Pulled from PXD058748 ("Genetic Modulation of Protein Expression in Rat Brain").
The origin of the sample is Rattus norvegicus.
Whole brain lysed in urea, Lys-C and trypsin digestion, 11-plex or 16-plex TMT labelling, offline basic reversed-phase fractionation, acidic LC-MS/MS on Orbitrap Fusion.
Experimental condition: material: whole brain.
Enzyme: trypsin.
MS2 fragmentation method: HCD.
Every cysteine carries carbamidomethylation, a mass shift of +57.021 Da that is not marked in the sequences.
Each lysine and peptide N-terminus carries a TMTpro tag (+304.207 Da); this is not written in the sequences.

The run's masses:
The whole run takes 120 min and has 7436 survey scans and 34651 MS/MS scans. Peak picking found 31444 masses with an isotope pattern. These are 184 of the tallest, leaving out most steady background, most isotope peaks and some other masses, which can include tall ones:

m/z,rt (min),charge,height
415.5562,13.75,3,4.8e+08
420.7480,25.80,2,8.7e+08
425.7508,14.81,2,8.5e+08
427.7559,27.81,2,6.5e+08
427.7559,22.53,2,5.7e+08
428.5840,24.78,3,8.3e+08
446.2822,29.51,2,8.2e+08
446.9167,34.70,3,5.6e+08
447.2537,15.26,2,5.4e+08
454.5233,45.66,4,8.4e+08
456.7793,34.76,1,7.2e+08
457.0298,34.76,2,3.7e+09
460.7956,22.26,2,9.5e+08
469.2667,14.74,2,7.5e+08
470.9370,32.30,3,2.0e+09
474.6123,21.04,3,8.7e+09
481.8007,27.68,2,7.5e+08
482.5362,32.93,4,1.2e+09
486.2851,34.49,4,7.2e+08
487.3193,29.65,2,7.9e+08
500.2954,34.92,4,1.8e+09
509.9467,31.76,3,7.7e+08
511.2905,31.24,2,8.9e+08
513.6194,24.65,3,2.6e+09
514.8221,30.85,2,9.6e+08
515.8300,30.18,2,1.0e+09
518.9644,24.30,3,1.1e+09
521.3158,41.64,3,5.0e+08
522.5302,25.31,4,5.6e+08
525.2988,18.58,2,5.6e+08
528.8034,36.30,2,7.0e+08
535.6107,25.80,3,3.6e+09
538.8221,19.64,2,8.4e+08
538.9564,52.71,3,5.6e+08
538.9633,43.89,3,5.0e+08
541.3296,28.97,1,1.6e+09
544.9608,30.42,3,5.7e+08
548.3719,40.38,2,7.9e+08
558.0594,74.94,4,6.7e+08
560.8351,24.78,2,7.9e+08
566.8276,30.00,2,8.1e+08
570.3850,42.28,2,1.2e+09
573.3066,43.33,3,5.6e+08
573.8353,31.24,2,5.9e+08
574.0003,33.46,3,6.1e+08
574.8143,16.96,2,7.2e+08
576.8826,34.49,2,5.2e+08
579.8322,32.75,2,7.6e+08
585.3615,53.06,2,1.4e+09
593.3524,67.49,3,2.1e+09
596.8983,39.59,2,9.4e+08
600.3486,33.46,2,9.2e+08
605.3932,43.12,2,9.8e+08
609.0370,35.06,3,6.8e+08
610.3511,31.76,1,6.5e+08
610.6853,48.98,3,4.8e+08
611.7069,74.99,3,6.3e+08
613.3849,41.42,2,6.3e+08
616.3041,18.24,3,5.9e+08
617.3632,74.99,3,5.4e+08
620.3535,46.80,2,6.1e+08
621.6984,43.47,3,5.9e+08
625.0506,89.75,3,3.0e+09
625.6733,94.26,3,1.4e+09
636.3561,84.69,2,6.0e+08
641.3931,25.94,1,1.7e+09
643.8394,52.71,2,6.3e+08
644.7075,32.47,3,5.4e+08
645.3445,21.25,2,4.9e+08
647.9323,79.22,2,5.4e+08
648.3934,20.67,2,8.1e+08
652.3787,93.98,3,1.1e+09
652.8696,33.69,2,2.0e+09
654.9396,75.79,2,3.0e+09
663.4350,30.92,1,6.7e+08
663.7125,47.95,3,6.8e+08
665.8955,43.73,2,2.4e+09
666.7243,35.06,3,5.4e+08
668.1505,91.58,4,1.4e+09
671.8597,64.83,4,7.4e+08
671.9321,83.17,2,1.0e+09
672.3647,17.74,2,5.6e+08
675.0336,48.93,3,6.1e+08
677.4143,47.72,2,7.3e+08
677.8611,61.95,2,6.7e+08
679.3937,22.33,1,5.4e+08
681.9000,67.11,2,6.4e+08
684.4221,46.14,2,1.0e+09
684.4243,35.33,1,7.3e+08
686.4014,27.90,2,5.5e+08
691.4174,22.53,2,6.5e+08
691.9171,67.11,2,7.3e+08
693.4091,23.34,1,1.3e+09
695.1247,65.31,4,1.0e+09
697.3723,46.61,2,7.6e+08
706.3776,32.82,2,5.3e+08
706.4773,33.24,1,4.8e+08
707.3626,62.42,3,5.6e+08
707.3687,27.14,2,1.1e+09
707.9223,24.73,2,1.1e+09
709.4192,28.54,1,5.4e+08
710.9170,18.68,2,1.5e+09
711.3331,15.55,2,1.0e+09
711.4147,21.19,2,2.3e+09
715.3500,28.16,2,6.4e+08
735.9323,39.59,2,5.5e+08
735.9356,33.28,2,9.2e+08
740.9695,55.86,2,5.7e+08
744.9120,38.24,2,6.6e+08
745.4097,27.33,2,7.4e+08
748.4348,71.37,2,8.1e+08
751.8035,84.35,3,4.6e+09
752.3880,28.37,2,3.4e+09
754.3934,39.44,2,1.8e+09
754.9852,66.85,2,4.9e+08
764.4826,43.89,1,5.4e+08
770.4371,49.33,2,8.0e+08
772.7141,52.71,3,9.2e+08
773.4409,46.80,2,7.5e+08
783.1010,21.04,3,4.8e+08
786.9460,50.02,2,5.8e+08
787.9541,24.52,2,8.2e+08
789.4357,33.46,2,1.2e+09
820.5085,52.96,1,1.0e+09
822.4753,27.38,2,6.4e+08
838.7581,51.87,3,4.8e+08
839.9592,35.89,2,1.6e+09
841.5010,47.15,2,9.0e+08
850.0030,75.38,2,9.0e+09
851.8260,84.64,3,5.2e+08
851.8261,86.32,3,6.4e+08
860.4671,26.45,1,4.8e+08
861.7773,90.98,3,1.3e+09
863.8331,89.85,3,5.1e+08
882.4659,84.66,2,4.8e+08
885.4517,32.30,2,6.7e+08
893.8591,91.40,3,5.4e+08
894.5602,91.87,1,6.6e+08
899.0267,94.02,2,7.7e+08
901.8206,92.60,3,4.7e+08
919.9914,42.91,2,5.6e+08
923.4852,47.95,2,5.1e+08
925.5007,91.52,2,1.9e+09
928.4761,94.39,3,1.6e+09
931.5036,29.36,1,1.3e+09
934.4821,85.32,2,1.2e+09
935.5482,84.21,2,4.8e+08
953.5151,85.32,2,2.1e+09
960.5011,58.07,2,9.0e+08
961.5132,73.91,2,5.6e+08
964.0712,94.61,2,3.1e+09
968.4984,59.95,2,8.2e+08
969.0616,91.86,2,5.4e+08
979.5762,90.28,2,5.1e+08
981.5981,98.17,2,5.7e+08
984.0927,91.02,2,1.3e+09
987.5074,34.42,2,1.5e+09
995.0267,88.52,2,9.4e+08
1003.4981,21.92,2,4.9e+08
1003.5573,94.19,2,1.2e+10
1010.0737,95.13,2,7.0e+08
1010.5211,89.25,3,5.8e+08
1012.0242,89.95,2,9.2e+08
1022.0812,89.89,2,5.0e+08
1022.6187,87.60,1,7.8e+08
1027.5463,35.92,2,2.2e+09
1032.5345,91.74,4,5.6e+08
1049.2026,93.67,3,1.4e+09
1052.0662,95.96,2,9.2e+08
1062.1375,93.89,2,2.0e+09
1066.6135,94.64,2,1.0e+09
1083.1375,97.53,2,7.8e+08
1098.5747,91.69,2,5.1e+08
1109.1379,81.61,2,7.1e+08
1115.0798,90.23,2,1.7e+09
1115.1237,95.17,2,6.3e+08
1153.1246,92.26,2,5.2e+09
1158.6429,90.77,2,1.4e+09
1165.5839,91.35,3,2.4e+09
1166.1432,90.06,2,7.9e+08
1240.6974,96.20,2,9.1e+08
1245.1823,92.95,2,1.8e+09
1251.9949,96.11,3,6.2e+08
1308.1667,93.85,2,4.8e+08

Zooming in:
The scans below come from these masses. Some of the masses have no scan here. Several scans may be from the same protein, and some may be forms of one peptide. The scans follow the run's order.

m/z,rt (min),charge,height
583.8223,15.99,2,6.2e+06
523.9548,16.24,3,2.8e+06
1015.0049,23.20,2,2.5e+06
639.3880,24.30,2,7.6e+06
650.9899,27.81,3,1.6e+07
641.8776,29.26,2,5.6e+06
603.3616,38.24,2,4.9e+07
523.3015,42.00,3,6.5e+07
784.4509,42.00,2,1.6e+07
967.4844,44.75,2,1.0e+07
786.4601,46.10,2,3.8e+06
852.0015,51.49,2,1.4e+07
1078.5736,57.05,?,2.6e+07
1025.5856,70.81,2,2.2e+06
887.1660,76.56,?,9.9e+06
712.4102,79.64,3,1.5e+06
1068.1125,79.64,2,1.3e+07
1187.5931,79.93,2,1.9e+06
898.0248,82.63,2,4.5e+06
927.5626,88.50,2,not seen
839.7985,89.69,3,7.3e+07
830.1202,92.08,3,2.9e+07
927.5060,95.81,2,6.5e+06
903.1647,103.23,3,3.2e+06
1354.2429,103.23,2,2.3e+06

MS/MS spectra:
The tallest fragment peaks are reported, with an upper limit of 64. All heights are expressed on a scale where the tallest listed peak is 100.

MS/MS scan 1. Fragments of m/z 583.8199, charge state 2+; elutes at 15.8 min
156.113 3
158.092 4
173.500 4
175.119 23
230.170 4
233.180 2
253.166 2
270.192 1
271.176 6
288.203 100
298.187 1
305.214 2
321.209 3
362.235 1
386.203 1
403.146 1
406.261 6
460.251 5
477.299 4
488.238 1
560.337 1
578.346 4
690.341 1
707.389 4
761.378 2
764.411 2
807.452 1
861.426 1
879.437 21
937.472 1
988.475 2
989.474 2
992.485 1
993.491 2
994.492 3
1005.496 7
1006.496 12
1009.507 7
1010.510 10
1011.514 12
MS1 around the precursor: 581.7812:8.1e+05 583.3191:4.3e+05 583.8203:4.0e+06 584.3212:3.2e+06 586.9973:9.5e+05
Candidate sequences: {"TATEGDIR": "99%"}
Interpreted peaks: 288.203 = y(2), 175.119 = y(1), 879.437 = b(6), 271.176 = y(2)-NH3, 406.261 = b(1), 460.251 = y(4), 477.299 = b(2), 578.346 = b(3), 158.092 = y(1)-NH3, 707.389 = b(4), 305.214 = whole tag, 761.378 = y(7), 764.411 = b(5), 861.426 = b(6)-H2O, 403.146 = internal TEGD, 560.337 = b(3)-H2O, 386.203 = y(3)-NH3, 690.341 = y(6), 270.192 = y(2)-H2O

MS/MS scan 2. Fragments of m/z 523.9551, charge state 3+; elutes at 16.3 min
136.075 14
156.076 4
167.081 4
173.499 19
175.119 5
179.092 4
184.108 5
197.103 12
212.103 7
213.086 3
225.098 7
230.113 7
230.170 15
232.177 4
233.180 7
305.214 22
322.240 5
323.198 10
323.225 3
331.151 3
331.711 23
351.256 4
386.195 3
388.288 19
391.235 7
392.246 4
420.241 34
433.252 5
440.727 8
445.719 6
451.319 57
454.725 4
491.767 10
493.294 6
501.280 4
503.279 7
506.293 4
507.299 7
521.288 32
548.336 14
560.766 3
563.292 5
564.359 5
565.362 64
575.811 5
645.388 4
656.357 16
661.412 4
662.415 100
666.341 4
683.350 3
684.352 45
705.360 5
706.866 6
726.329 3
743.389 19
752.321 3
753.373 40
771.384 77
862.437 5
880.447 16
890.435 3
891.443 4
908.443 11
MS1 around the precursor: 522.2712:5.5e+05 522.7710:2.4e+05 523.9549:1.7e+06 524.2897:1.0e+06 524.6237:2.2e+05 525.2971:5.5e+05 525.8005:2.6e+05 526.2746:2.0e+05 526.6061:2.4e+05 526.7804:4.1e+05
Candidate sequences: {"DTYSHPNK": "99%"}
Interpreted peaks: 662.415 = y(3), 771.384 = b(4), 565.362 = y(2), 451.319 = y(1), 684.352 = b(3), 753.373 = b(4)-H2O, 420.241 = b(1), 521.288 = b(2), 331.711 = y(3)++, 305.214 = whole tag, 743.389 = a(4), 656.357 = a(3), 880.447 = a(5), 136.075 = imm(Y), 548.336 = y(2)-NH3, 197.103 = internal SH-CO, 908.443 = b(5), 323.198 = y(3)-NH3++, 212.103 = internal PN, 225.098 = internal SH, 503.279 = b(2)-H2O, 493.294 = a(2), 445.719 = b(5)-H2O++, 184.108 = internal PN-CO, 575.811 = y(7)++, 454.725 = b(5)++, 666.341 = b(3)-H2O, 645.388 = y(3)-NH3, 392.246 = a(1), 890.435 = b(5)-H2O

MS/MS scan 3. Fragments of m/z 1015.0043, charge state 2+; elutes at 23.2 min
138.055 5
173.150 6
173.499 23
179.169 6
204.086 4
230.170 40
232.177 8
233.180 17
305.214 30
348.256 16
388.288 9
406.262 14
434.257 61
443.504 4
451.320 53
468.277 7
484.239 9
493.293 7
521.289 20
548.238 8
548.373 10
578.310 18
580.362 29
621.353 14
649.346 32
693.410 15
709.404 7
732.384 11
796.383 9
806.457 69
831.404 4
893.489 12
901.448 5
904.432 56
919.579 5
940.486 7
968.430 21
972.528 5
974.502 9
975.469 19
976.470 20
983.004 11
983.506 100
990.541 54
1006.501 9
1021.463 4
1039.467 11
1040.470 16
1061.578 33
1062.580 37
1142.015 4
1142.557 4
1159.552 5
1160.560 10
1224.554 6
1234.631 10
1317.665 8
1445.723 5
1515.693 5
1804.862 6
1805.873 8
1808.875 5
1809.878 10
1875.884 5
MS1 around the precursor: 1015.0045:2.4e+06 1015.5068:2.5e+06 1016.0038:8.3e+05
Candidate sequences: {"ESGAM(ox)GDAPSPEEK": "99%"}
Interpreted peaks: 806.457 = y(4), 434.257 = b(1), 904.432 = b(7)-CH4SO, 990.541 = y(6), 451.320 = y(1), 1062.580 = y(7) isotope, 1061.578 = y(7), 649.346 = b(4), 305.214 = whole tag, 580.362 = y(2), 968.430 = b(7), 521.289 = b(2), 976.470 = b(8)-CH4SO isotope, 975.469 = b(8)-CH4SO, 578.310 = b(3), 406.262 = a(1), 621.353 = a(4), 893.489 = y(5), 732.384 = b(5)-CH4SO, 983.004 = precursor-CH4SO++, 1039.467 = b(8), 796.383 = b(5), 709.404 = y(3), 493.293 = a(2), 1159.552 = b(10)-CH4SO, 972.528 = y(6)-H2O, 1021.463 = b(8)-H2O

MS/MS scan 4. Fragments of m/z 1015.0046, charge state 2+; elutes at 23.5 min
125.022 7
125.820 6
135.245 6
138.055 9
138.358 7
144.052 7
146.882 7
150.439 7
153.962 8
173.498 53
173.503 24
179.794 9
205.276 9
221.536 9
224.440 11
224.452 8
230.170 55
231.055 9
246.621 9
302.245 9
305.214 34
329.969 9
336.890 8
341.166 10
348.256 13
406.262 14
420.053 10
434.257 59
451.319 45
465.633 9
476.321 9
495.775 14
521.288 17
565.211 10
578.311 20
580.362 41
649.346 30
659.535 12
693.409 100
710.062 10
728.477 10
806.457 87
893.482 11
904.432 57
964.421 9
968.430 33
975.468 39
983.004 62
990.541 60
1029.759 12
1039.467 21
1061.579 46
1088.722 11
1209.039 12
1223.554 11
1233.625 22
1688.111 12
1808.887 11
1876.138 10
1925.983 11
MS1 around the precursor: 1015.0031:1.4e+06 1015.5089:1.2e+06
The same precursor as scan 3 and at about the same time. Recurring here: that scan's b(7), b(8), y(1), y(2), y(4), y(5), y(6) and y(7).
Candidate sequences: {"ESGAM(ox)GDAPSPEEK": "99%"}
Interpreted peaks: 806.457 = y(4), 983.004 = precursor-CH4SO++, 990.541 = y(6), 434.257 = b(1), 904.432 = b(7)-CH4SO, 1061.579 = y(7), 451.319 = y(1), 580.362 = y(2), 975.468 = b(8)-CH4SO, 305.214 = whole tag, 968.430 = b(7), 649.346 = b(4), 1233.625 = y(9), 1039.467 = b(8), 578.311 = b(3), 521.288 = b(2), 406.262 = a(1), 893.482 = y(5), 1223.554 = b(10)

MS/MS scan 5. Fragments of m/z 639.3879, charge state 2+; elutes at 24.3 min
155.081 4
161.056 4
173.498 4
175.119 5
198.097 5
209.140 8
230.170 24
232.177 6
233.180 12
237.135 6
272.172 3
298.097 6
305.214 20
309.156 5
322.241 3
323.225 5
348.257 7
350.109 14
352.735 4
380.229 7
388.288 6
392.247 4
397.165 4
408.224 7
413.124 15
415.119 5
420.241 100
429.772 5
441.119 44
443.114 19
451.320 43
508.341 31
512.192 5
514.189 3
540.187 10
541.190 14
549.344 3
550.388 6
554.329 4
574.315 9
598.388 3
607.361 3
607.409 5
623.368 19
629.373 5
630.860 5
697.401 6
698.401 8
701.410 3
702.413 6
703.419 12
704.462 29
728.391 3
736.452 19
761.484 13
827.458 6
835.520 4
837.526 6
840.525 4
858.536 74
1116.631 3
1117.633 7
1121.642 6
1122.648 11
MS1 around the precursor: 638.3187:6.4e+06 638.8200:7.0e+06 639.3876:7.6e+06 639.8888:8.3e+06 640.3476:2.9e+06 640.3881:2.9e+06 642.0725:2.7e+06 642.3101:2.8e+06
Candidate sequences: {"DPGPGVK": "99%"}
Interpreted peaks: 420.241 = b(1), 858.536 = y(6), 451.320 = y(1), 704.462 = y(4), 305.214 = whole tag, 761.484 = y(5), 574.315 = b(3), 408.224 = internal PGPGV, 827.458 = b(6), 550.388 = y(2), 429.772 = y(6)++, 607.409 = y(3), 309.156 = internal PGPG, 392.247 = a(1), 352.735 = y(4)++, 155.081 = internal PG, 728.391 = b(5)

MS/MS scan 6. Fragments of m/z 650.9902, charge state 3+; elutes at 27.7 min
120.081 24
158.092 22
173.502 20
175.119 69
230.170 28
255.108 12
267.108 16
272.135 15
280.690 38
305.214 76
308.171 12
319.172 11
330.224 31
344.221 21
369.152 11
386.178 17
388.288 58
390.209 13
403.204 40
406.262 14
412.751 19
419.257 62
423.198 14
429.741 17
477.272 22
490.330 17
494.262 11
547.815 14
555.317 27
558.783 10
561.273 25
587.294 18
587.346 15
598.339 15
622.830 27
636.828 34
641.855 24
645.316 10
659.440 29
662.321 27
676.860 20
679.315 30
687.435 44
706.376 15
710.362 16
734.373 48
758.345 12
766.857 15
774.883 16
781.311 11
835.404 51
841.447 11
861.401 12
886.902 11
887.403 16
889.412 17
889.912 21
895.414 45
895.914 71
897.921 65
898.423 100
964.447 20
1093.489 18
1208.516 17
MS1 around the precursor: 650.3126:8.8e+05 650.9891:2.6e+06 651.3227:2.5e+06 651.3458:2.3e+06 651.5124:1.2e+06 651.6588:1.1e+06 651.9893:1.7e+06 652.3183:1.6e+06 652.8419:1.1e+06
Candidate sequences: {"NPARDEEGVFENNR": "99%"}
Interpreted peaks: 305.214 = whole tag, 175.119 = y(1), 419.257 = b(1), 835.404 = y(7), 403.204 = y(3), 636.828 = b(9)++, 679.315 = y(5), 120.081 = imm(F), 158.092 = y(1)-NH3, 964.447 = y(8), 587.294 = b(8)++, 1093.489 = y(9), 429.741 = b(5)++, 386.178 = y(3)-NH3, 1208.516 = y(10), 710.362 = b(10)++, 774.883 = b(11)++, 272.135 = y(2)-NH3, 587.346 = b(3), 766.857 = y(13)++, 758.345 = y(13)-NH3++, 494.262 = b(6)++, 841.447 = b(5)-NH3, 645.316 = precursor-NH3+++, 558.783 = b(7)++

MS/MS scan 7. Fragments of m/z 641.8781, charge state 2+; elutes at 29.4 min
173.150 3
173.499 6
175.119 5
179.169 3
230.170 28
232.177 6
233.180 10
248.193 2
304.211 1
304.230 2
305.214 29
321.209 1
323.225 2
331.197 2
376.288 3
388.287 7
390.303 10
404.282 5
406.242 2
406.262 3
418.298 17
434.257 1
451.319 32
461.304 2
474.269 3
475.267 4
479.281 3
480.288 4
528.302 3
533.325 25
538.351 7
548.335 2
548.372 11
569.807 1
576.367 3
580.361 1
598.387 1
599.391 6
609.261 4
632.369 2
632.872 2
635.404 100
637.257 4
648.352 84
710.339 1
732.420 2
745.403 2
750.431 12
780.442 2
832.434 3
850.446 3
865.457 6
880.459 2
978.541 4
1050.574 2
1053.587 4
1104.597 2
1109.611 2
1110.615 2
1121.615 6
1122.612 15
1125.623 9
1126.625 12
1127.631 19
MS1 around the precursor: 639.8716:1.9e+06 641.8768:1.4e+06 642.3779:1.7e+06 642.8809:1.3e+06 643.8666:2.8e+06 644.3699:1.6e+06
Candidate sequences: {"LDDPLHLR": "75%"}
Interpreted peaks: 635.404 = y(5), 648.352 = b(3), 305.214 = whole tag, 533.325 = b(2), 418.298 = b(1), 750.431 = y(6), 390.303 = a(1), 538.351 = y(4), 865.457 = y(7), 175.119 = y(1), 745.403 = b(4), 632.872 = precursor-H2O++, 732.420 = y(6)-H2O

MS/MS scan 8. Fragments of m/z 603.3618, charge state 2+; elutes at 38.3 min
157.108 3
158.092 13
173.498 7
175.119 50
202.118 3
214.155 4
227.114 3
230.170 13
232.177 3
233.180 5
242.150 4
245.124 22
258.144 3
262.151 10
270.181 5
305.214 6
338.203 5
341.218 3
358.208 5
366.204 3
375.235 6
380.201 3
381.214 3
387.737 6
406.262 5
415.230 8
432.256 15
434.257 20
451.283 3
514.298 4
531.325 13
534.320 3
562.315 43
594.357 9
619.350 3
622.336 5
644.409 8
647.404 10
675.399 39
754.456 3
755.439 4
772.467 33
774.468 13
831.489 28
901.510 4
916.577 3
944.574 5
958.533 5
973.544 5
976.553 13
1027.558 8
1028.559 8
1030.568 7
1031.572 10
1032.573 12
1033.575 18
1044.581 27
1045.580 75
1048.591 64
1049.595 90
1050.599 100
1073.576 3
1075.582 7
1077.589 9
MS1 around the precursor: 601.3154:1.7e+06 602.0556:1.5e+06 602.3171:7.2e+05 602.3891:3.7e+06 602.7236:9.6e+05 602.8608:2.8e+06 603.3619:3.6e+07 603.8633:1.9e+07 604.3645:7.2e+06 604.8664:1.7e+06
Candidate sequences: {"EQIVGISR": "85%", "EQIVGLSR": "15%"}
I/L variants: identical fragment masses.
Interpreted peaks for the leading candidate: 175.119 = y(1), 562.315 = b(2), 675.399 = b(3), 772.467 = y(7), 831.489 = b(5), 245.124 = y(2)-NH3, 434.257 = b(1), 432.256 = y(4), 158.092 = y(1)-NH3, 774.468 = b(4), 531.325 = y(5), 262.151 = y(2), 647.404 = a(3), 594.357 = precursor-H2O++, 644.409 = y(6), 415.230 = y(4)-NH3, 305.214 = whole tag, 375.235 = y(3), 944.574 = b(6), 406.262 = a(1), 358.208 = y(3)-NH3, 270.181 = internal IVG, 514.298 = y(5)-NH3, 755.439 = y(7)-NH3, 754.456 = y(7)-H2O, 916.577 = a(6), 534.320 = a(2), 341.218 = internal QIV, 157.108 = y(1)-H2O, 258.144 = internal GIS

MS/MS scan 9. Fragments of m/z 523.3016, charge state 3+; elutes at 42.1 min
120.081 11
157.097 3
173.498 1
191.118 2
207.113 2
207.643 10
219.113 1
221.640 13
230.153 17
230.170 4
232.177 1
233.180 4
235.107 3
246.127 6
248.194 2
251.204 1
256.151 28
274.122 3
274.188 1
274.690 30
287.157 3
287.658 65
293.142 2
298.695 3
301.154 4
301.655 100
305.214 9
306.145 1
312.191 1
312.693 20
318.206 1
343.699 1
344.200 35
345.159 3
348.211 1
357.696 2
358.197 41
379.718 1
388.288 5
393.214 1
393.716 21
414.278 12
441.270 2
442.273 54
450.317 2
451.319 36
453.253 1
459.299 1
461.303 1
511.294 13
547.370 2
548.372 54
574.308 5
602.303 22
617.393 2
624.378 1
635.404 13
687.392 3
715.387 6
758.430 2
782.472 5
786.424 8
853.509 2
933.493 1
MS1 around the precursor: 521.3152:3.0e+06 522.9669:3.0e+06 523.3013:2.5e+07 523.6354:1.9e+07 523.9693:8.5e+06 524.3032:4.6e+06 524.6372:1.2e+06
Candidate sequences: {"HCLAFSPK": "99%"}
Interpreted peaks: 301.655 = b(2)++, 442.273 = b(1), 548.372 = y(2), 358.197 = b(3)++, 451.319 = y(1), 274.690 = y(2)++, 602.303 = b(2), 393.716 = b(4)++, 221.640 = b(1)++, 635.404 = y(3), 414.278 = a(1), 120.081 = imm(F), 305.214 = whole tag, 786.424 = b(4), 715.387 = b(3), 246.127 = internal CL-CO, 782.472 = y(4), 574.308 = a(2), 345.159 = internal CLA, 687.392 = a(3), 274.122 = internal CL, 235.107 = internal FS, 853.509 = y(5), 207.113 = internal FS-CO, 191.118 = internal AF-CO, 617.393 = y(3)-H2O, 758.430 = a(4), 306.145 = internal AFS, 318.206 = y(3)++, 219.113 = internal AF, 933.493 = b(5)

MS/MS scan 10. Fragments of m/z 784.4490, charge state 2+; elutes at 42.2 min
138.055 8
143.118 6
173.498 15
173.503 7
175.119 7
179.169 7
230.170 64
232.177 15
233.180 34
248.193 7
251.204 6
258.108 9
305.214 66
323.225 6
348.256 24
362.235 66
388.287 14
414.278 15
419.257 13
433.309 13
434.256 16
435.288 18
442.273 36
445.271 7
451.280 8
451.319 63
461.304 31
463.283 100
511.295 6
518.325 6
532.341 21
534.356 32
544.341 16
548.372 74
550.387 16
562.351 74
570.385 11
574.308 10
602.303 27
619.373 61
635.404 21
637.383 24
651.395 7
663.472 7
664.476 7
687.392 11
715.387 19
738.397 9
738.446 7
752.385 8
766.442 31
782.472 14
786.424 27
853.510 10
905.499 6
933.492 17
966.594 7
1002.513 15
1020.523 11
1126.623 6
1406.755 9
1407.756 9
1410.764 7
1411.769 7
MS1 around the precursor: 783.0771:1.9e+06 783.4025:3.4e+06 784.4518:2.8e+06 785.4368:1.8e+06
Same neutral mass as scan 9, in a different charge state and at about the same time. Recurring here: that scan's b(3), b(4), b(5), y(1), y(2), y(3), y(4) and y(5).
Candidate sequences: {"HCLAFSPK": "99%"}
Interpreted peaks: 548.372 = y(2), 305.214 = whole tag, 451.319 = y(1), 442.273 = b(1), 786.424 = b(4), 602.303 = b(2), 635.404 = y(3), 715.387 = b(3), 933.492 = b(5), 1002.513 = b(6)-H2O, 414.278 = a(1), 782.472 = y(4), 433.309 = y(1)-H2O, 1020.523 = b(6), 687.392 = a(3), 853.510 = y(5), 574.308 = a(2), 966.594 = y(6), 1126.623 = y(7), 905.499 = a(5)

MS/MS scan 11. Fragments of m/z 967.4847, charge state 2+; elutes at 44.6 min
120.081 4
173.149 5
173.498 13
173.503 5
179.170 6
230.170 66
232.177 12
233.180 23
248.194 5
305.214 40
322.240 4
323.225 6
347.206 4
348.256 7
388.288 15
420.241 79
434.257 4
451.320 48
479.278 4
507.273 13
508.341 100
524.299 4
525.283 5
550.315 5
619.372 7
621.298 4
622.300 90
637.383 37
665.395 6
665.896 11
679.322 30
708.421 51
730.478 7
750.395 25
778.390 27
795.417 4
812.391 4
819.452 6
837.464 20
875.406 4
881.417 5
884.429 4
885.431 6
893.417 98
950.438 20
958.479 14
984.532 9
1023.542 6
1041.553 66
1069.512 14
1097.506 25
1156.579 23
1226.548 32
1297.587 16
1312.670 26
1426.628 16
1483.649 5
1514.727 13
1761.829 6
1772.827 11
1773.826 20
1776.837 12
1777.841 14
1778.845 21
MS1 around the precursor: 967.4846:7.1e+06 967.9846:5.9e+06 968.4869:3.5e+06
Candidate sequences: {"DSDGVDGFEAEGK": "99%"}
Interpreted peaks: 508.341 = y(2), 893.417 = b(6), 622.300 = b(3), 420.241 = b(1), 1041.553 = y(7), 708.421 = y(4), 451.320 = y(1), 305.214 = whole tag, 637.383 = y(3), 1226.548 = b(9), 679.322 = b(4), 778.390 = b(5), 1312.670 = y(10), 1097.506 = b(8), 750.395 = a(5), 1156.579 = y(8), 950.438 = b(7), 837.464 = y(5), 1297.587 = b(10), 1426.628 = b(11), 1069.512 = a(8), 958.479 = precursor-H2O++, 507.273 = b(2), 1514.727 = y(12), 984.532 = y(6), 619.372 = y(3)-H2O, 819.452 = y(5)-H2O, 1023.542 = y(7)-H2O, 1483.649 = b(12), 479.278 = a(2), 120.081 = imm(F), 875.406 = b(6)-H2O

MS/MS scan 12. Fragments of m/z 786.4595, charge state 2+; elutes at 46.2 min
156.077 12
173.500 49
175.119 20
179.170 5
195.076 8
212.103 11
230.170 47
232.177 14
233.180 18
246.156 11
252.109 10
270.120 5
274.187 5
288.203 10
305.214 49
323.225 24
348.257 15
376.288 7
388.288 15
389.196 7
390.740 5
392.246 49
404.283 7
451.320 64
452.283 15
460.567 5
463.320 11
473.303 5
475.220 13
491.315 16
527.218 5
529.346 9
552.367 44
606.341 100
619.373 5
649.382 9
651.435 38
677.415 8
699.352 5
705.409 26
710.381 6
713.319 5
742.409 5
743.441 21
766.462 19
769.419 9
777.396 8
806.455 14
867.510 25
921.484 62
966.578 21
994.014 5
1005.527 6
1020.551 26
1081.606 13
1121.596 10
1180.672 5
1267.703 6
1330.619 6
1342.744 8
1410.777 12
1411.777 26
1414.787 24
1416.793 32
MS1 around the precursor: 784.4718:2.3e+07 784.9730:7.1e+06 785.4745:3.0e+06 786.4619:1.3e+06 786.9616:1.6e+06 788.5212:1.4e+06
Candidate sequences: {"SVDVTDVTK": "99%"}
Interpreted peaks: 606.341 = b(3), 451.320 = y(1), 921.484 = b(6), 392.246 = b(1), 305.214 = whole tag, 552.367 = y(2), 651.435 = y(3), 1020.551 = b(7), 705.409 = b(4), 867.510 = y(5), 966.578 = y(6), 766.462 = y(4), 491.315 = b(2), 806.455 = b(5), 1081.606 = y(7), 463.320 = a(2), 1121.596 = b(8), 677.415 = a(4), 473.303 = b(2)-H2O, 1180.672 = y(8)

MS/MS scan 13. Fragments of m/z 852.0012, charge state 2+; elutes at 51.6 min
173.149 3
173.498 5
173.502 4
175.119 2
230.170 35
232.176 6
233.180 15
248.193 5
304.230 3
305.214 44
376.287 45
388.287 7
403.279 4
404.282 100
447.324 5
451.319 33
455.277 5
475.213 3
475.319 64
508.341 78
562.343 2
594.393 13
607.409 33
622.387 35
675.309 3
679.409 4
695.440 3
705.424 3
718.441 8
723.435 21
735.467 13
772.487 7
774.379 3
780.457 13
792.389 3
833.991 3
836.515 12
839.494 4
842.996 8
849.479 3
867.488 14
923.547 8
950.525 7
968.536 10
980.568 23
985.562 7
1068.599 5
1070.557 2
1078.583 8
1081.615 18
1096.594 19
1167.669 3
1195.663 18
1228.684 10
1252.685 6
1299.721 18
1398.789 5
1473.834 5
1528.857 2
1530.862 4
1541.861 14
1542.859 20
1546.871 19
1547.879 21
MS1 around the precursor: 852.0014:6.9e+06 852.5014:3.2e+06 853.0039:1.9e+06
Candidate sequences: {"VAFTGSTQVGK": "99%"}
Interpreted peaks: 404.282 = b(1), 508.341 = y(2), 475.319 = b(2), 376.287 = a(1), 305.214 = whole tag, 622.387 = b(3), 451.319 = y(1), 607.409 = y(3), 980.568 = y(7), 723.435 = b(4), 1096.594 = b(8), 1081.615 = y(8), 1299.721 = y(10), 1195.663 = b(9), 867.488 = b(6), 780.457 = b(5), 735.467 = y(4), 594.393 = a(3), 836.515 = y(5), 1228.684 = y(9), 968.536 = b(7), 1078.583 = b(8)-H2O, 923.547 = y(6), 718.441 = y(4)-NH3, 842.996 = precursor-H2O++, 950.525 = b(7)-H2O, 1252.685 = b(10), 1068.599 = a(8), 447.324 = a(2), 839.494 = a(6), 1167.669 = a(9), 849.479 = b(6)-H2O, 695.440 = a(4), 705.424 = b(4)-H2O

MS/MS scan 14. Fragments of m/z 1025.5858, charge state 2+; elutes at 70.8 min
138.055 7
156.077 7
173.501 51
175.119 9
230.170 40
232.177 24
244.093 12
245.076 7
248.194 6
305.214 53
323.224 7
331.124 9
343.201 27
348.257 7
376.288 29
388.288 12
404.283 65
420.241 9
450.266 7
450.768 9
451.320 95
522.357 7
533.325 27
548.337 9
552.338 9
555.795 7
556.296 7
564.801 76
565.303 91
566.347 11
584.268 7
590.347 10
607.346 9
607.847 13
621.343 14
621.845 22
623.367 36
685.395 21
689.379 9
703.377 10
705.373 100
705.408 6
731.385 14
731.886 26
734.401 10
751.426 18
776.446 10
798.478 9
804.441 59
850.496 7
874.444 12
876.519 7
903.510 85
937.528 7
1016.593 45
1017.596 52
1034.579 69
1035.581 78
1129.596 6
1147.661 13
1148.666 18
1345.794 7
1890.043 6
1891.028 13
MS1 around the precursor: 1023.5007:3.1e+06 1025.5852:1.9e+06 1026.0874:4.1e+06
Candidate sequences: {"VEGDVVLPSVQGDK": "99%"}
Interpreted peaks: 705.373 = b(4), 451.320 = y(1), 903.510 = b(6), 1035.581 = y(7) isotope, 1034.579 = y(7), 404.283 = b(1), 804.441 = b(5), 305.214 = whole tag, 1017.596 = b(7) isotope, 1016.593 = b(7), 623.367 = y(3), 376.288 = a(1), 533.325 = b(2), 1148.666 = y(8) isotope, 751.426 = y(4), 1147.661 = y(8), 566.347 = y(2), 590.347 = b(3), 734.401 = y(4)-NH3, 776.446 = a(5), 548.337 = y(2)-H2O, 584.268 = internal PSVQGD, 937.528 = y(6), 1345.794 = y(10), 850.496 = y(5)

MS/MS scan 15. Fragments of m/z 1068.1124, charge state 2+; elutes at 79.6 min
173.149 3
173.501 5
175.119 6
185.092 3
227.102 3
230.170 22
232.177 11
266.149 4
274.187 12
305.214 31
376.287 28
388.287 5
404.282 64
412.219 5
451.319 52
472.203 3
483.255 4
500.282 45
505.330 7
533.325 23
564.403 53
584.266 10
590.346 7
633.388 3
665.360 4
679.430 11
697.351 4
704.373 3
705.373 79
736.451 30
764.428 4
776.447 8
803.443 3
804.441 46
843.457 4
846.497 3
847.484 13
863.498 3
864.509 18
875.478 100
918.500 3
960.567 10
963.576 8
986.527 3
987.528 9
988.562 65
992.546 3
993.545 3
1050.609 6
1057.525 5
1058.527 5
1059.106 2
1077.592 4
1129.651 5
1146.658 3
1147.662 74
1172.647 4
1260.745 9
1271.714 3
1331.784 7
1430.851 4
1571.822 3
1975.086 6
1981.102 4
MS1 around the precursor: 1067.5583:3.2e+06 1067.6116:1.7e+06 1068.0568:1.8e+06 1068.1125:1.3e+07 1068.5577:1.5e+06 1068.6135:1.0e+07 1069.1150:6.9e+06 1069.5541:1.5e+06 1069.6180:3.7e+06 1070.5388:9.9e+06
Candidate sequences: {"VEGDVALPSVQGDLK": "99%"}
Interpreted peaks: 875.478 = b(6), 705.373 = b(4), 1147.662 = y(8), 988.562 = b(7), 404.282 = b(1), 564.403 = y(2), 451.319 = y(1), 804.441 = b(5), 305.214 = whole tag, 736.451 = y(4), 376.287 = a(1), 533.325 = b(2), 864.509 = y(5), 847.484 = y(5)-NH3, 679.430 = y(3), 960.567 = a(7), 584.266 = internal PSVQGD, 1260.745 = y(9), 776.447 = a(5), 963.576 = y(6), 505.330 = a(2), 590.346 = b(3), 1331.784 = y(10), 1050.609 = y(7), 1129.651 = y(8)-H2O, 412.219 = internal PSVQ, 1172.647 = b(9), 1430.851 = y(11), 846.497 = y(5)-H2O, 1571.822 = b(13), 185.092 = internal PS, 1271.714 = b(10), 1059.106 = precursor-H2O++
Likely interfering peptide: VTCVVVDISQNDPEVR, charge 2, m/z 1067.56; its peaks: 175.119 = y(1), 274.187 = y(2), 500.282 = y(4), 665.360 = b(3), 764.428 = b(4), 863.498 = b(5), 1057.525 = y(9), 1077.592 = b(7)

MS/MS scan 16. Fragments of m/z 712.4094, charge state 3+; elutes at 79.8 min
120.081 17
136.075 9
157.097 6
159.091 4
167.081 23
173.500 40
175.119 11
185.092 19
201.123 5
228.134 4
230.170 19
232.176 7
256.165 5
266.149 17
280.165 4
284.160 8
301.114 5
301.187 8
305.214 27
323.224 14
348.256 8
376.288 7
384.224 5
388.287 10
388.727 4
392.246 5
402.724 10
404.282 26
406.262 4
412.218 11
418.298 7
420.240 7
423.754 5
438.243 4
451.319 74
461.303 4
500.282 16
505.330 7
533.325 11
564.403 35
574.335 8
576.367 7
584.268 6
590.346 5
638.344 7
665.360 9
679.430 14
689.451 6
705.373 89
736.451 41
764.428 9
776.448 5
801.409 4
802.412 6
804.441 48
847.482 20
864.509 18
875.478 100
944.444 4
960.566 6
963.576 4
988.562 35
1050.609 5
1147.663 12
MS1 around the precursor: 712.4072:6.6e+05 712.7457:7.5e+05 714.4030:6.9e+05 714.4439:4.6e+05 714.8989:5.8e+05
The same neutral mass as scan 15, in a different charge state and at about the same time. Shared peaks include that scan's y(1), y(2), y(3), y(4), y(5), y(6), y(7) and y(8).
Candidate sequences: {"VEGDVALPSVQGDLK": "99%"}
Interpreted peaks: 875.478 = b(6), 705.373 = b(4), 451.319 = y(1), 804.441 = b(5), 736.451 = y(4), 564.403 = y(2), 988.562 = b(7), 305.214 = whole tag, 404.282 = b(1), 167.081 = internal PS-H2O, 847.482 = y(5)-NH3, 185.092 = internal PS, 864.509 = y(5), 266.149 = internal PSV-H2O, 679.430 = y(3), 1147.663 = y(8), 533.325 = b(2), 412.218 = internal PSVQ, 574.335 = y(8)++, 284.160 = internal PSV, 505.330 = a(2), 376.288 = a(1), 960.566 = a(7), 157.097 = internal PS-CO, 584.268 = internal PSVQGD, 423.754 = y(5)-H2O++, 301.114 = internal QGD, 776.448 = a(5), 1050.609 = y(7), 590.346 = b(3), 228.134 = internal VQ, 963.576 = y(6)

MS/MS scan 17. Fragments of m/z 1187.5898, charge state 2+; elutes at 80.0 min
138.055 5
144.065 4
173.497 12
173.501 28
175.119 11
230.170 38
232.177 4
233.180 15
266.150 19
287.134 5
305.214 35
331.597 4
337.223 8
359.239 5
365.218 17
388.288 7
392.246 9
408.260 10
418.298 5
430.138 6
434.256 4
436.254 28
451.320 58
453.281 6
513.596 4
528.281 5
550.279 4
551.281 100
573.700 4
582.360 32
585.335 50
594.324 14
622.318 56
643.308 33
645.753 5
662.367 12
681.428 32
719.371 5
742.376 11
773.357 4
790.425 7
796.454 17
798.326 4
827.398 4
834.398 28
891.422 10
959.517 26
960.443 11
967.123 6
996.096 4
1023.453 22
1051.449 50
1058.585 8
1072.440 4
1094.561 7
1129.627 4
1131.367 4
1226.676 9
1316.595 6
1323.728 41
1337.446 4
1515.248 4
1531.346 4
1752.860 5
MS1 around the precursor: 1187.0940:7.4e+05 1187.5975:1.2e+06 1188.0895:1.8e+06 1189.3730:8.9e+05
Candidate sequences: {"MDAPDGCPPAVYDVMK": "99%"}
Interpreted peaks: 551.281 = b(2), 451.320 = y(1), 622.318 = b(3), 1051.449 = b(7), 1323.728 = y(9), 305.214 = whole tag, 643.308 = internal PPAVYD, 582.360 = y(2), 681.428 = y(3), 834.398 = b(5), 436.254 = b(1), 959.517 = y(5), 1023.453 = a(7), 266.150 = internal PPA, 796.454 = y(4), 365.218 = internal PPAV, 594.324 = a(3), 662.367 = y(9)++, 742.376 = y(10)++, 408.260 = a(1), 891.422 = b(6), 1226.676 = y(8), 1058.585 = y(6), 1316.595 = b(10), 430.138 = internal PDGC, 719.371 = b(4), 1752.860 = y(13), 528.281 = internal PPAVY, 1129.627 = y(7)

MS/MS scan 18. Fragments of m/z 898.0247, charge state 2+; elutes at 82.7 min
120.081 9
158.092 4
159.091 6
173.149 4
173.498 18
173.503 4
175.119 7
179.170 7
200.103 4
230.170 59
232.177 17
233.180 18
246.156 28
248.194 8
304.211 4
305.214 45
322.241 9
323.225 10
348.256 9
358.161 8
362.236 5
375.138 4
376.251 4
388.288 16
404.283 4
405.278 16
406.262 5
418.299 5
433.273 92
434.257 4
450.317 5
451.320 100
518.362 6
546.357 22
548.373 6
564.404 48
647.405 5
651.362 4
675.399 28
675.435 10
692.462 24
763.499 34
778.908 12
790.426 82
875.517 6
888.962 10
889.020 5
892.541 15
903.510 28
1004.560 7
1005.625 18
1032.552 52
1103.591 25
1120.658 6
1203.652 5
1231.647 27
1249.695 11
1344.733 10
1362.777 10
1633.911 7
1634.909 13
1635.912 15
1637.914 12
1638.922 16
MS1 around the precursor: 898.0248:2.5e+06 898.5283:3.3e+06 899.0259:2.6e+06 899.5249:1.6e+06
Candidate sequences: {"QLEDLEAQLK": "99%"}
Interpreted peaks: 451.320 = y(1), 433.273 = b(1), 790.426 = b(4), 1032.552 = b(6), 564.404 = y(2), 305.214 = whole tag, 763.499 = y(4), 903.510 = b(5), 675.399 = b(3), 1231.647 = b(8), 1103.591 = b(7), 692.462 = y(3), 546.357 = b(2), 1005.625 = y(6), 405.278 = a(1), 892.541 = y(5), 1249.695 = y(8), 1362.777 = y(9), 675.435 = y(3)-NH3, 1344.733 = b(9), 358.161 = internal LED, 1004.560 = a(6), 518.362 = a(2), 1120.658 = y(7), 875.517 = y(5)-NH3, 1203.652 = a(8), 889.020 = precursor-H2O++, 647.405 = a(3), 200.103 = internal AQ

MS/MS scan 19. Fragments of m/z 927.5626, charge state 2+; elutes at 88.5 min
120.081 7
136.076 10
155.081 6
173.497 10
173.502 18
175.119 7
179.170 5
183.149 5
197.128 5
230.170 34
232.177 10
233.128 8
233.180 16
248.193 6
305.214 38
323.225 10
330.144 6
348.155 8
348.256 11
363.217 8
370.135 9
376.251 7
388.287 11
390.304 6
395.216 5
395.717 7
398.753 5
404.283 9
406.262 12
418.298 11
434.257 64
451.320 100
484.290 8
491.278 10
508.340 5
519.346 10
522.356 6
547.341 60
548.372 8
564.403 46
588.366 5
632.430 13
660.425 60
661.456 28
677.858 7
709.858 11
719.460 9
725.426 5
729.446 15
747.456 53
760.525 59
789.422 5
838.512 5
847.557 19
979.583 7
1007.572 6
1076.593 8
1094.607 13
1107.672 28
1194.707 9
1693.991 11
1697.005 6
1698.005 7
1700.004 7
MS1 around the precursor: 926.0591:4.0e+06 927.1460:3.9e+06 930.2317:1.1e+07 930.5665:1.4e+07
Candidate sequences: {"ELLSPYSPVLK": "99%"}
Interpreted peaks: 451.320 = y(1), 434.257 = b(1), 660.425 = b(3), 547.341 = b(2), 760.525 = y(4), 747.456 = b(4), 564.403 = y(2), 305.214 = whole tag, 1107.672 = y(7), 847.557 = y(5), 729.446 = b(4)-H2O, 1094.607 = b(7), 632.430 = a(3), 406.262 = a(1), 519.346 = a(2), 136.076 = imm(Y), 719.460 = a(4), 1194.707 = y(8), 348.155 = internal SPY, 1076.593 = b(7)-H2O, 979.583 = a(6), 1007.572 = b(6), 330.144 = internal SPY-H2O, 197.128 = internal PV

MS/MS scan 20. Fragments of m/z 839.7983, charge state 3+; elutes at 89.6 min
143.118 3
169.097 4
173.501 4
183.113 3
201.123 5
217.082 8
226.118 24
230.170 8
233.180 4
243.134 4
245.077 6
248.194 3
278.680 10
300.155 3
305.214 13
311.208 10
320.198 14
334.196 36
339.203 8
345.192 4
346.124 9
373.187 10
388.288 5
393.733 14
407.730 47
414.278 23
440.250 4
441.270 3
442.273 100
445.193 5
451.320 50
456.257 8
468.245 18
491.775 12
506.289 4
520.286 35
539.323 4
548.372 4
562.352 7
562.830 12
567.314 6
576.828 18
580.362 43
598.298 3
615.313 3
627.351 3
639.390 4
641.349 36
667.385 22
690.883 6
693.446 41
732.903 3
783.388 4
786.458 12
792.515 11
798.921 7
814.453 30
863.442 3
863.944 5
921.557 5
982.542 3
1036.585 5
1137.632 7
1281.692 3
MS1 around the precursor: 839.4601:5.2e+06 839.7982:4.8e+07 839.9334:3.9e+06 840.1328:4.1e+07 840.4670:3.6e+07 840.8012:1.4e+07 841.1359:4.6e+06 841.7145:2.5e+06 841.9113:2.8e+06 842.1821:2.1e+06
Candidate sequences: {"HPQFPAGLEVTDEVLEK": "99%"}
Interpreted peaks: 442.273 = b(1), 451.320 = y(1), 407.730 = b(4)++, 580.362 = y(2), 693.446 = y(3), 334.196 = b(3)++, 641.349 = b(9)++, 520.286 = b(7)++, 814.453 = b(4), 226.118 = internal PQ, 414.278 = a(1), 667.385 = b(3), 576.828 = b(8)++, 468.245 = internal PAGLE, 305.214 = whole tag, 491.775 = b(6)++, 786.458 = a(4), 792.515 = y(4), 373.187 = internal PQF, 346.124 = internal TDE, 217.082 = internal TD, 339.203 = internal PAGL, 456.257 = b(5)++, 798.921 = b(12)++, 562.352 = y(2)-H2O, 1137.632 = y(7), 690.883 = b(10)++, 245.077 = internal DE, 567.314 = internal PAGLEV, 201.123 = internal VT, 1036.585 = y(6), 445.193 = internal EVTD, 863.944 = b(13)++ isotope, 921.557 = y(5), 169.097 = internal PA, 243.134 = internal LE, 639.390 = a(3), 539.323 = b(2), 1281.692 = b(9), 598.298 = internal PQFPAG, 863.442 = b(13)++, 183.113 = internal VT-H2O, 982.542 = b(6), 300.155 = internal GLE

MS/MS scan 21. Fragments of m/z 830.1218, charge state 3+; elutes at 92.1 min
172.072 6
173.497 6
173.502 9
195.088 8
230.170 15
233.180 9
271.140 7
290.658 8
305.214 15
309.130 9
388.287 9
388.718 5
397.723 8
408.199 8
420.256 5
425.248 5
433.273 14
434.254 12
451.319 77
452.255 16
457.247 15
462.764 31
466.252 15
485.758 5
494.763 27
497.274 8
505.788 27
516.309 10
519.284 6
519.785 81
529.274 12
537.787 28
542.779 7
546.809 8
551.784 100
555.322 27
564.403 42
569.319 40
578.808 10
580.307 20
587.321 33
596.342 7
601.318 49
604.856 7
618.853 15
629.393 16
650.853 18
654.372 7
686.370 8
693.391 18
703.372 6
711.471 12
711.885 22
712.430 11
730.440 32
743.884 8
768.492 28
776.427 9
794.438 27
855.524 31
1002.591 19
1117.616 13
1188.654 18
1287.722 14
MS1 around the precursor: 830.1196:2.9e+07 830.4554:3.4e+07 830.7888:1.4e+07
Candidate sequences: {"GAM(ox)LTHGNVVADFSGFLK": "99%"}
Interpreted peaks: 551.784 = b(8)++, 451.319 = y(1), 601.318 = b(9)++, 564.403 = y(2), 730.440 = b(5)-CH4SO, 855.524 = y(5), 768.492 = y(4), 794.438 = b(5), 494.763 = b(7)++, 580.307 = b(3), 1002.591 = y(6), 693.391 = b(4), 1188.654 = y(8), 650.853 = b(10)++, 629.393 = b(4)-CH4SO, 457.247 = b(6)-H2O++, 305.214 = whole tag, 466.252 = b(6)++, 1287.722 = y(9), 433.273 = b(2), 1117.616 = y(7), 711.471 = y(3), 516.309 = b(3)-CH4SO, 776.427 = b(5)-H2O, 309.130 = internal HGN, 743.884 = b(12)++, 686.370 = b(11)++, 195.088 = internal HG, 408.199 = internal HGNV, 271.140 = internal GNV, 542.779 = b(8)-H2O++, 172.072 = internal GN, 485.758 = b(7)-H2O++

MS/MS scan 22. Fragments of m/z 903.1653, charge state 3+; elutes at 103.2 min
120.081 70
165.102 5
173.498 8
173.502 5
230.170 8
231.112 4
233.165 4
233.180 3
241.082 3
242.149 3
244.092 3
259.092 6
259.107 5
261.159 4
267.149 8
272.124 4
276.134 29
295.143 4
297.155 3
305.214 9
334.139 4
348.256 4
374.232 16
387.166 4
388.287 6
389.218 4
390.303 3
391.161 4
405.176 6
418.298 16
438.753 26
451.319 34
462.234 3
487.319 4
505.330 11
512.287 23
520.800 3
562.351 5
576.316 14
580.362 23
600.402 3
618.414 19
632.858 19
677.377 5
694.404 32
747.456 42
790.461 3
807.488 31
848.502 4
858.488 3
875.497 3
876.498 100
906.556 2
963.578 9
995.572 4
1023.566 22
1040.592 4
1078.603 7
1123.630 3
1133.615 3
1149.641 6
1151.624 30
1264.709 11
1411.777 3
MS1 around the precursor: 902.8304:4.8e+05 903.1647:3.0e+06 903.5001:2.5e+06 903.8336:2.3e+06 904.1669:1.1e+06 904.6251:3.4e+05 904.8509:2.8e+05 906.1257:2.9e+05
Candidate sequences: {"LSLEEFQLFFADGVLNEK": "99%"}
Interpreted peaks: 876.498 = b(5), 120.081 = imm(F), 747.456 = b(4), 451.319 = y(1), 694.404 = y(3), 807.488 = y(4), 1151.624 = b(7), 276.134 = internal FQ, 580.362 = y(2), 1023.566 = b(6), 618.414 = b(3), 418.298 = b(1), 1264.709 = b(8), 505.330 = b(2), 305.214 = whole tag, 963.578 = y(6), 267.149 = internal FF-CO, 1078.603 = y(7), 259.092 = internal EE, 405.176 = internal EFQ, 1149.641 = y(8), 562.351 = y(2)-H2O, 677.377 = y(3)-NH3, 334.139 = internal FAD, 295.143 = internal FF, 387.166 = internal EFQ-H2O, 391.161 = internal FADG, 487.319 = b(2)-H2O, 272.124 = internal DGV, 389.218 = internal FQL, 233.165 = internal LF-CO, 995.572 = a(6), 848.502 = a(5), 261.159 = internal LF, 242.149 = internal QL, 790.461 = y(4)-NH3, 1411.777 = b(9), 600.402 = b(3)-H2O, 858.488 = b(5)-H2O, 1123.630 = a(7), 244.092 = internal NE, 241.082 = internal EE-H2O, 1133.615 = b(7)-H2O, 390.303 = a(1), 906.556 = y(5)

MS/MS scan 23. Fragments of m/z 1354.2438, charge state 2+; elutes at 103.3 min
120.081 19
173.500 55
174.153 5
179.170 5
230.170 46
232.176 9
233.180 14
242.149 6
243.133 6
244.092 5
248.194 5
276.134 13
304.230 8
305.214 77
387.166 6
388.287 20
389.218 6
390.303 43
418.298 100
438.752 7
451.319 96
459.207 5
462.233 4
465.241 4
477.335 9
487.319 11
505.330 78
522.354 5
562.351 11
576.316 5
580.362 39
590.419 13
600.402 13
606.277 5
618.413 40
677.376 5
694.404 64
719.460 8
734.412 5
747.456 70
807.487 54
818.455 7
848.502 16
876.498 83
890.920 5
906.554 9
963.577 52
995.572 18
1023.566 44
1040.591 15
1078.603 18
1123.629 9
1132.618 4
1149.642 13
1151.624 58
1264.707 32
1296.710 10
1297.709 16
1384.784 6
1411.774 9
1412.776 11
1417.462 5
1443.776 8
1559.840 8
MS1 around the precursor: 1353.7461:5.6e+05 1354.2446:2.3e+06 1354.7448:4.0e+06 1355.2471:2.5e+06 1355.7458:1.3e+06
Same neutral mass as scan 22, in a different charge state and at about the same time. The peaks in common include scan 22's y(1), y(2), y(3), y(4), y(5), y(6), y(7) and y(8).
Candidate sequences: {"LSLEEFQLFFADGVLNEK": "99%"}
Interpreted peaks: 418.298 = b(1), 451.319 = y(1), 876.498 = b(5), 505.330 = b(2), 305.214 = whole tag, 747.456 = b(4), 694.404 = y(3), 1151.624 = b(7), 807.487 = y(4), 963.577 = y(6), 1023.566 = b(6), 390.303 = a(1), 618.413 = b(3), 580.362 = y(2), 1264.707 = b(8), 120.081 = imm(F), 1078.603 = y(7), 995.572 = a(6), 848.502 = a(5), 1149.642 = y(8), 600.402 = b(3)-H2O, 590.419 = a(3), 276.134 = internal FQ, 487.319 = b(2)-H2O, 562.351 = y(2)-H2O, 1412.776 = b(9) isotope, 1296.710 = y(9), 1123.629 = a(7), 477.335 = a(2), 1411.774 = b(9), 906.554 = y(5), 719.460 = a(4), 1443.776 = y(10), 389.218 = internal FQL, 242.149 = internal QL, 243.133 = internal LE, 459.207 = internal SLEE, 677.376 = y(3)-NH3, 244.092 = internal NE, 1132.618 = y(8)-NH3

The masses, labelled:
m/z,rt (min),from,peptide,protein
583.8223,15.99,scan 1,TATEGDIR,Specc1l
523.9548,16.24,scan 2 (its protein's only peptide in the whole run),DTYSHPNK,Chd2 (rests on one peptide)
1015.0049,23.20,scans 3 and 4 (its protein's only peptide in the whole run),ESGAM(ox)GDAPSPEEK,Yars1 (rests on one peptide)
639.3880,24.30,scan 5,DPGPGVK,Pald1
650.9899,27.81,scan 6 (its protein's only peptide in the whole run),NPARDEEGVFENNR,Frrs1l (rests on one peptide)
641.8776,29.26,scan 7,LDDPLHLR (uncertain),"Hip1r, if the peptide is right"
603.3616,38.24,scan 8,EQIVGISR,Syt12
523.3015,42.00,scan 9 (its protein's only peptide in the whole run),HCLAFSPK,Shisa4 (rests on one peptide)
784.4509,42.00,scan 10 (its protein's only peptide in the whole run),HCLAFSPK,Shisa4 (rests on one peptide)
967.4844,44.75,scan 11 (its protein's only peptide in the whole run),DSDGVDGFEAEGK,Zfr (rests on one peptide)
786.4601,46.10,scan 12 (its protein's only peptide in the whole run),SVDVTDVTK,Phf2 (rests on one peptide)
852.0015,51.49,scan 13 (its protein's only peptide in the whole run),VAFTGSTQVGK,Aldh1a1 (rests on one peptide)
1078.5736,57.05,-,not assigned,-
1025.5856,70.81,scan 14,VEGDVVLPSVQGDK,Ahnak2
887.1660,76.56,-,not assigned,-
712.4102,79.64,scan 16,VEGDVALPSVQGDLK,Ahnak2
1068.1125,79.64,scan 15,VEGDVALPSVQGDLK,Ahnak2
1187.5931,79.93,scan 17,MDAPDGCPPAVYDVMK,Csk
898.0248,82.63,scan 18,QLEDLEAQLK,Pald1
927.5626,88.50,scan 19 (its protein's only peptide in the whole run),ELLSPYSPVLK,Tmem184b (rests on one peptide)
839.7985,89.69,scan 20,HPQFPAGLEVTDEVLEK,Hip1r
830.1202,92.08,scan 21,GAM(ox)LTHGNVVADFSGFLK,Acsl6
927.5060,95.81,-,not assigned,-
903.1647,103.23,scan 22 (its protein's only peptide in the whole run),LSLEEFQLFFADGVLNEK,Necab2 (rests on one peptide)
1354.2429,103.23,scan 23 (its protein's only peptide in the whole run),LSLEEFQLFFADGVLNEK,Necab2 (rests on one peptide)

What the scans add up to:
- Scans 5 and 18: 2 peptides of Paladin (Pald1, D3ZCT5). These scans cover residues 195-201 and 574-583 of its 857 residues.
- Scans 14, 15 and 16: 2 peptides of AHNAK nucleoprotein 2 (Ahnak2, A0A8I6AAE1). These scans cover residues 262-275 and 609-623 of its 7434 residues.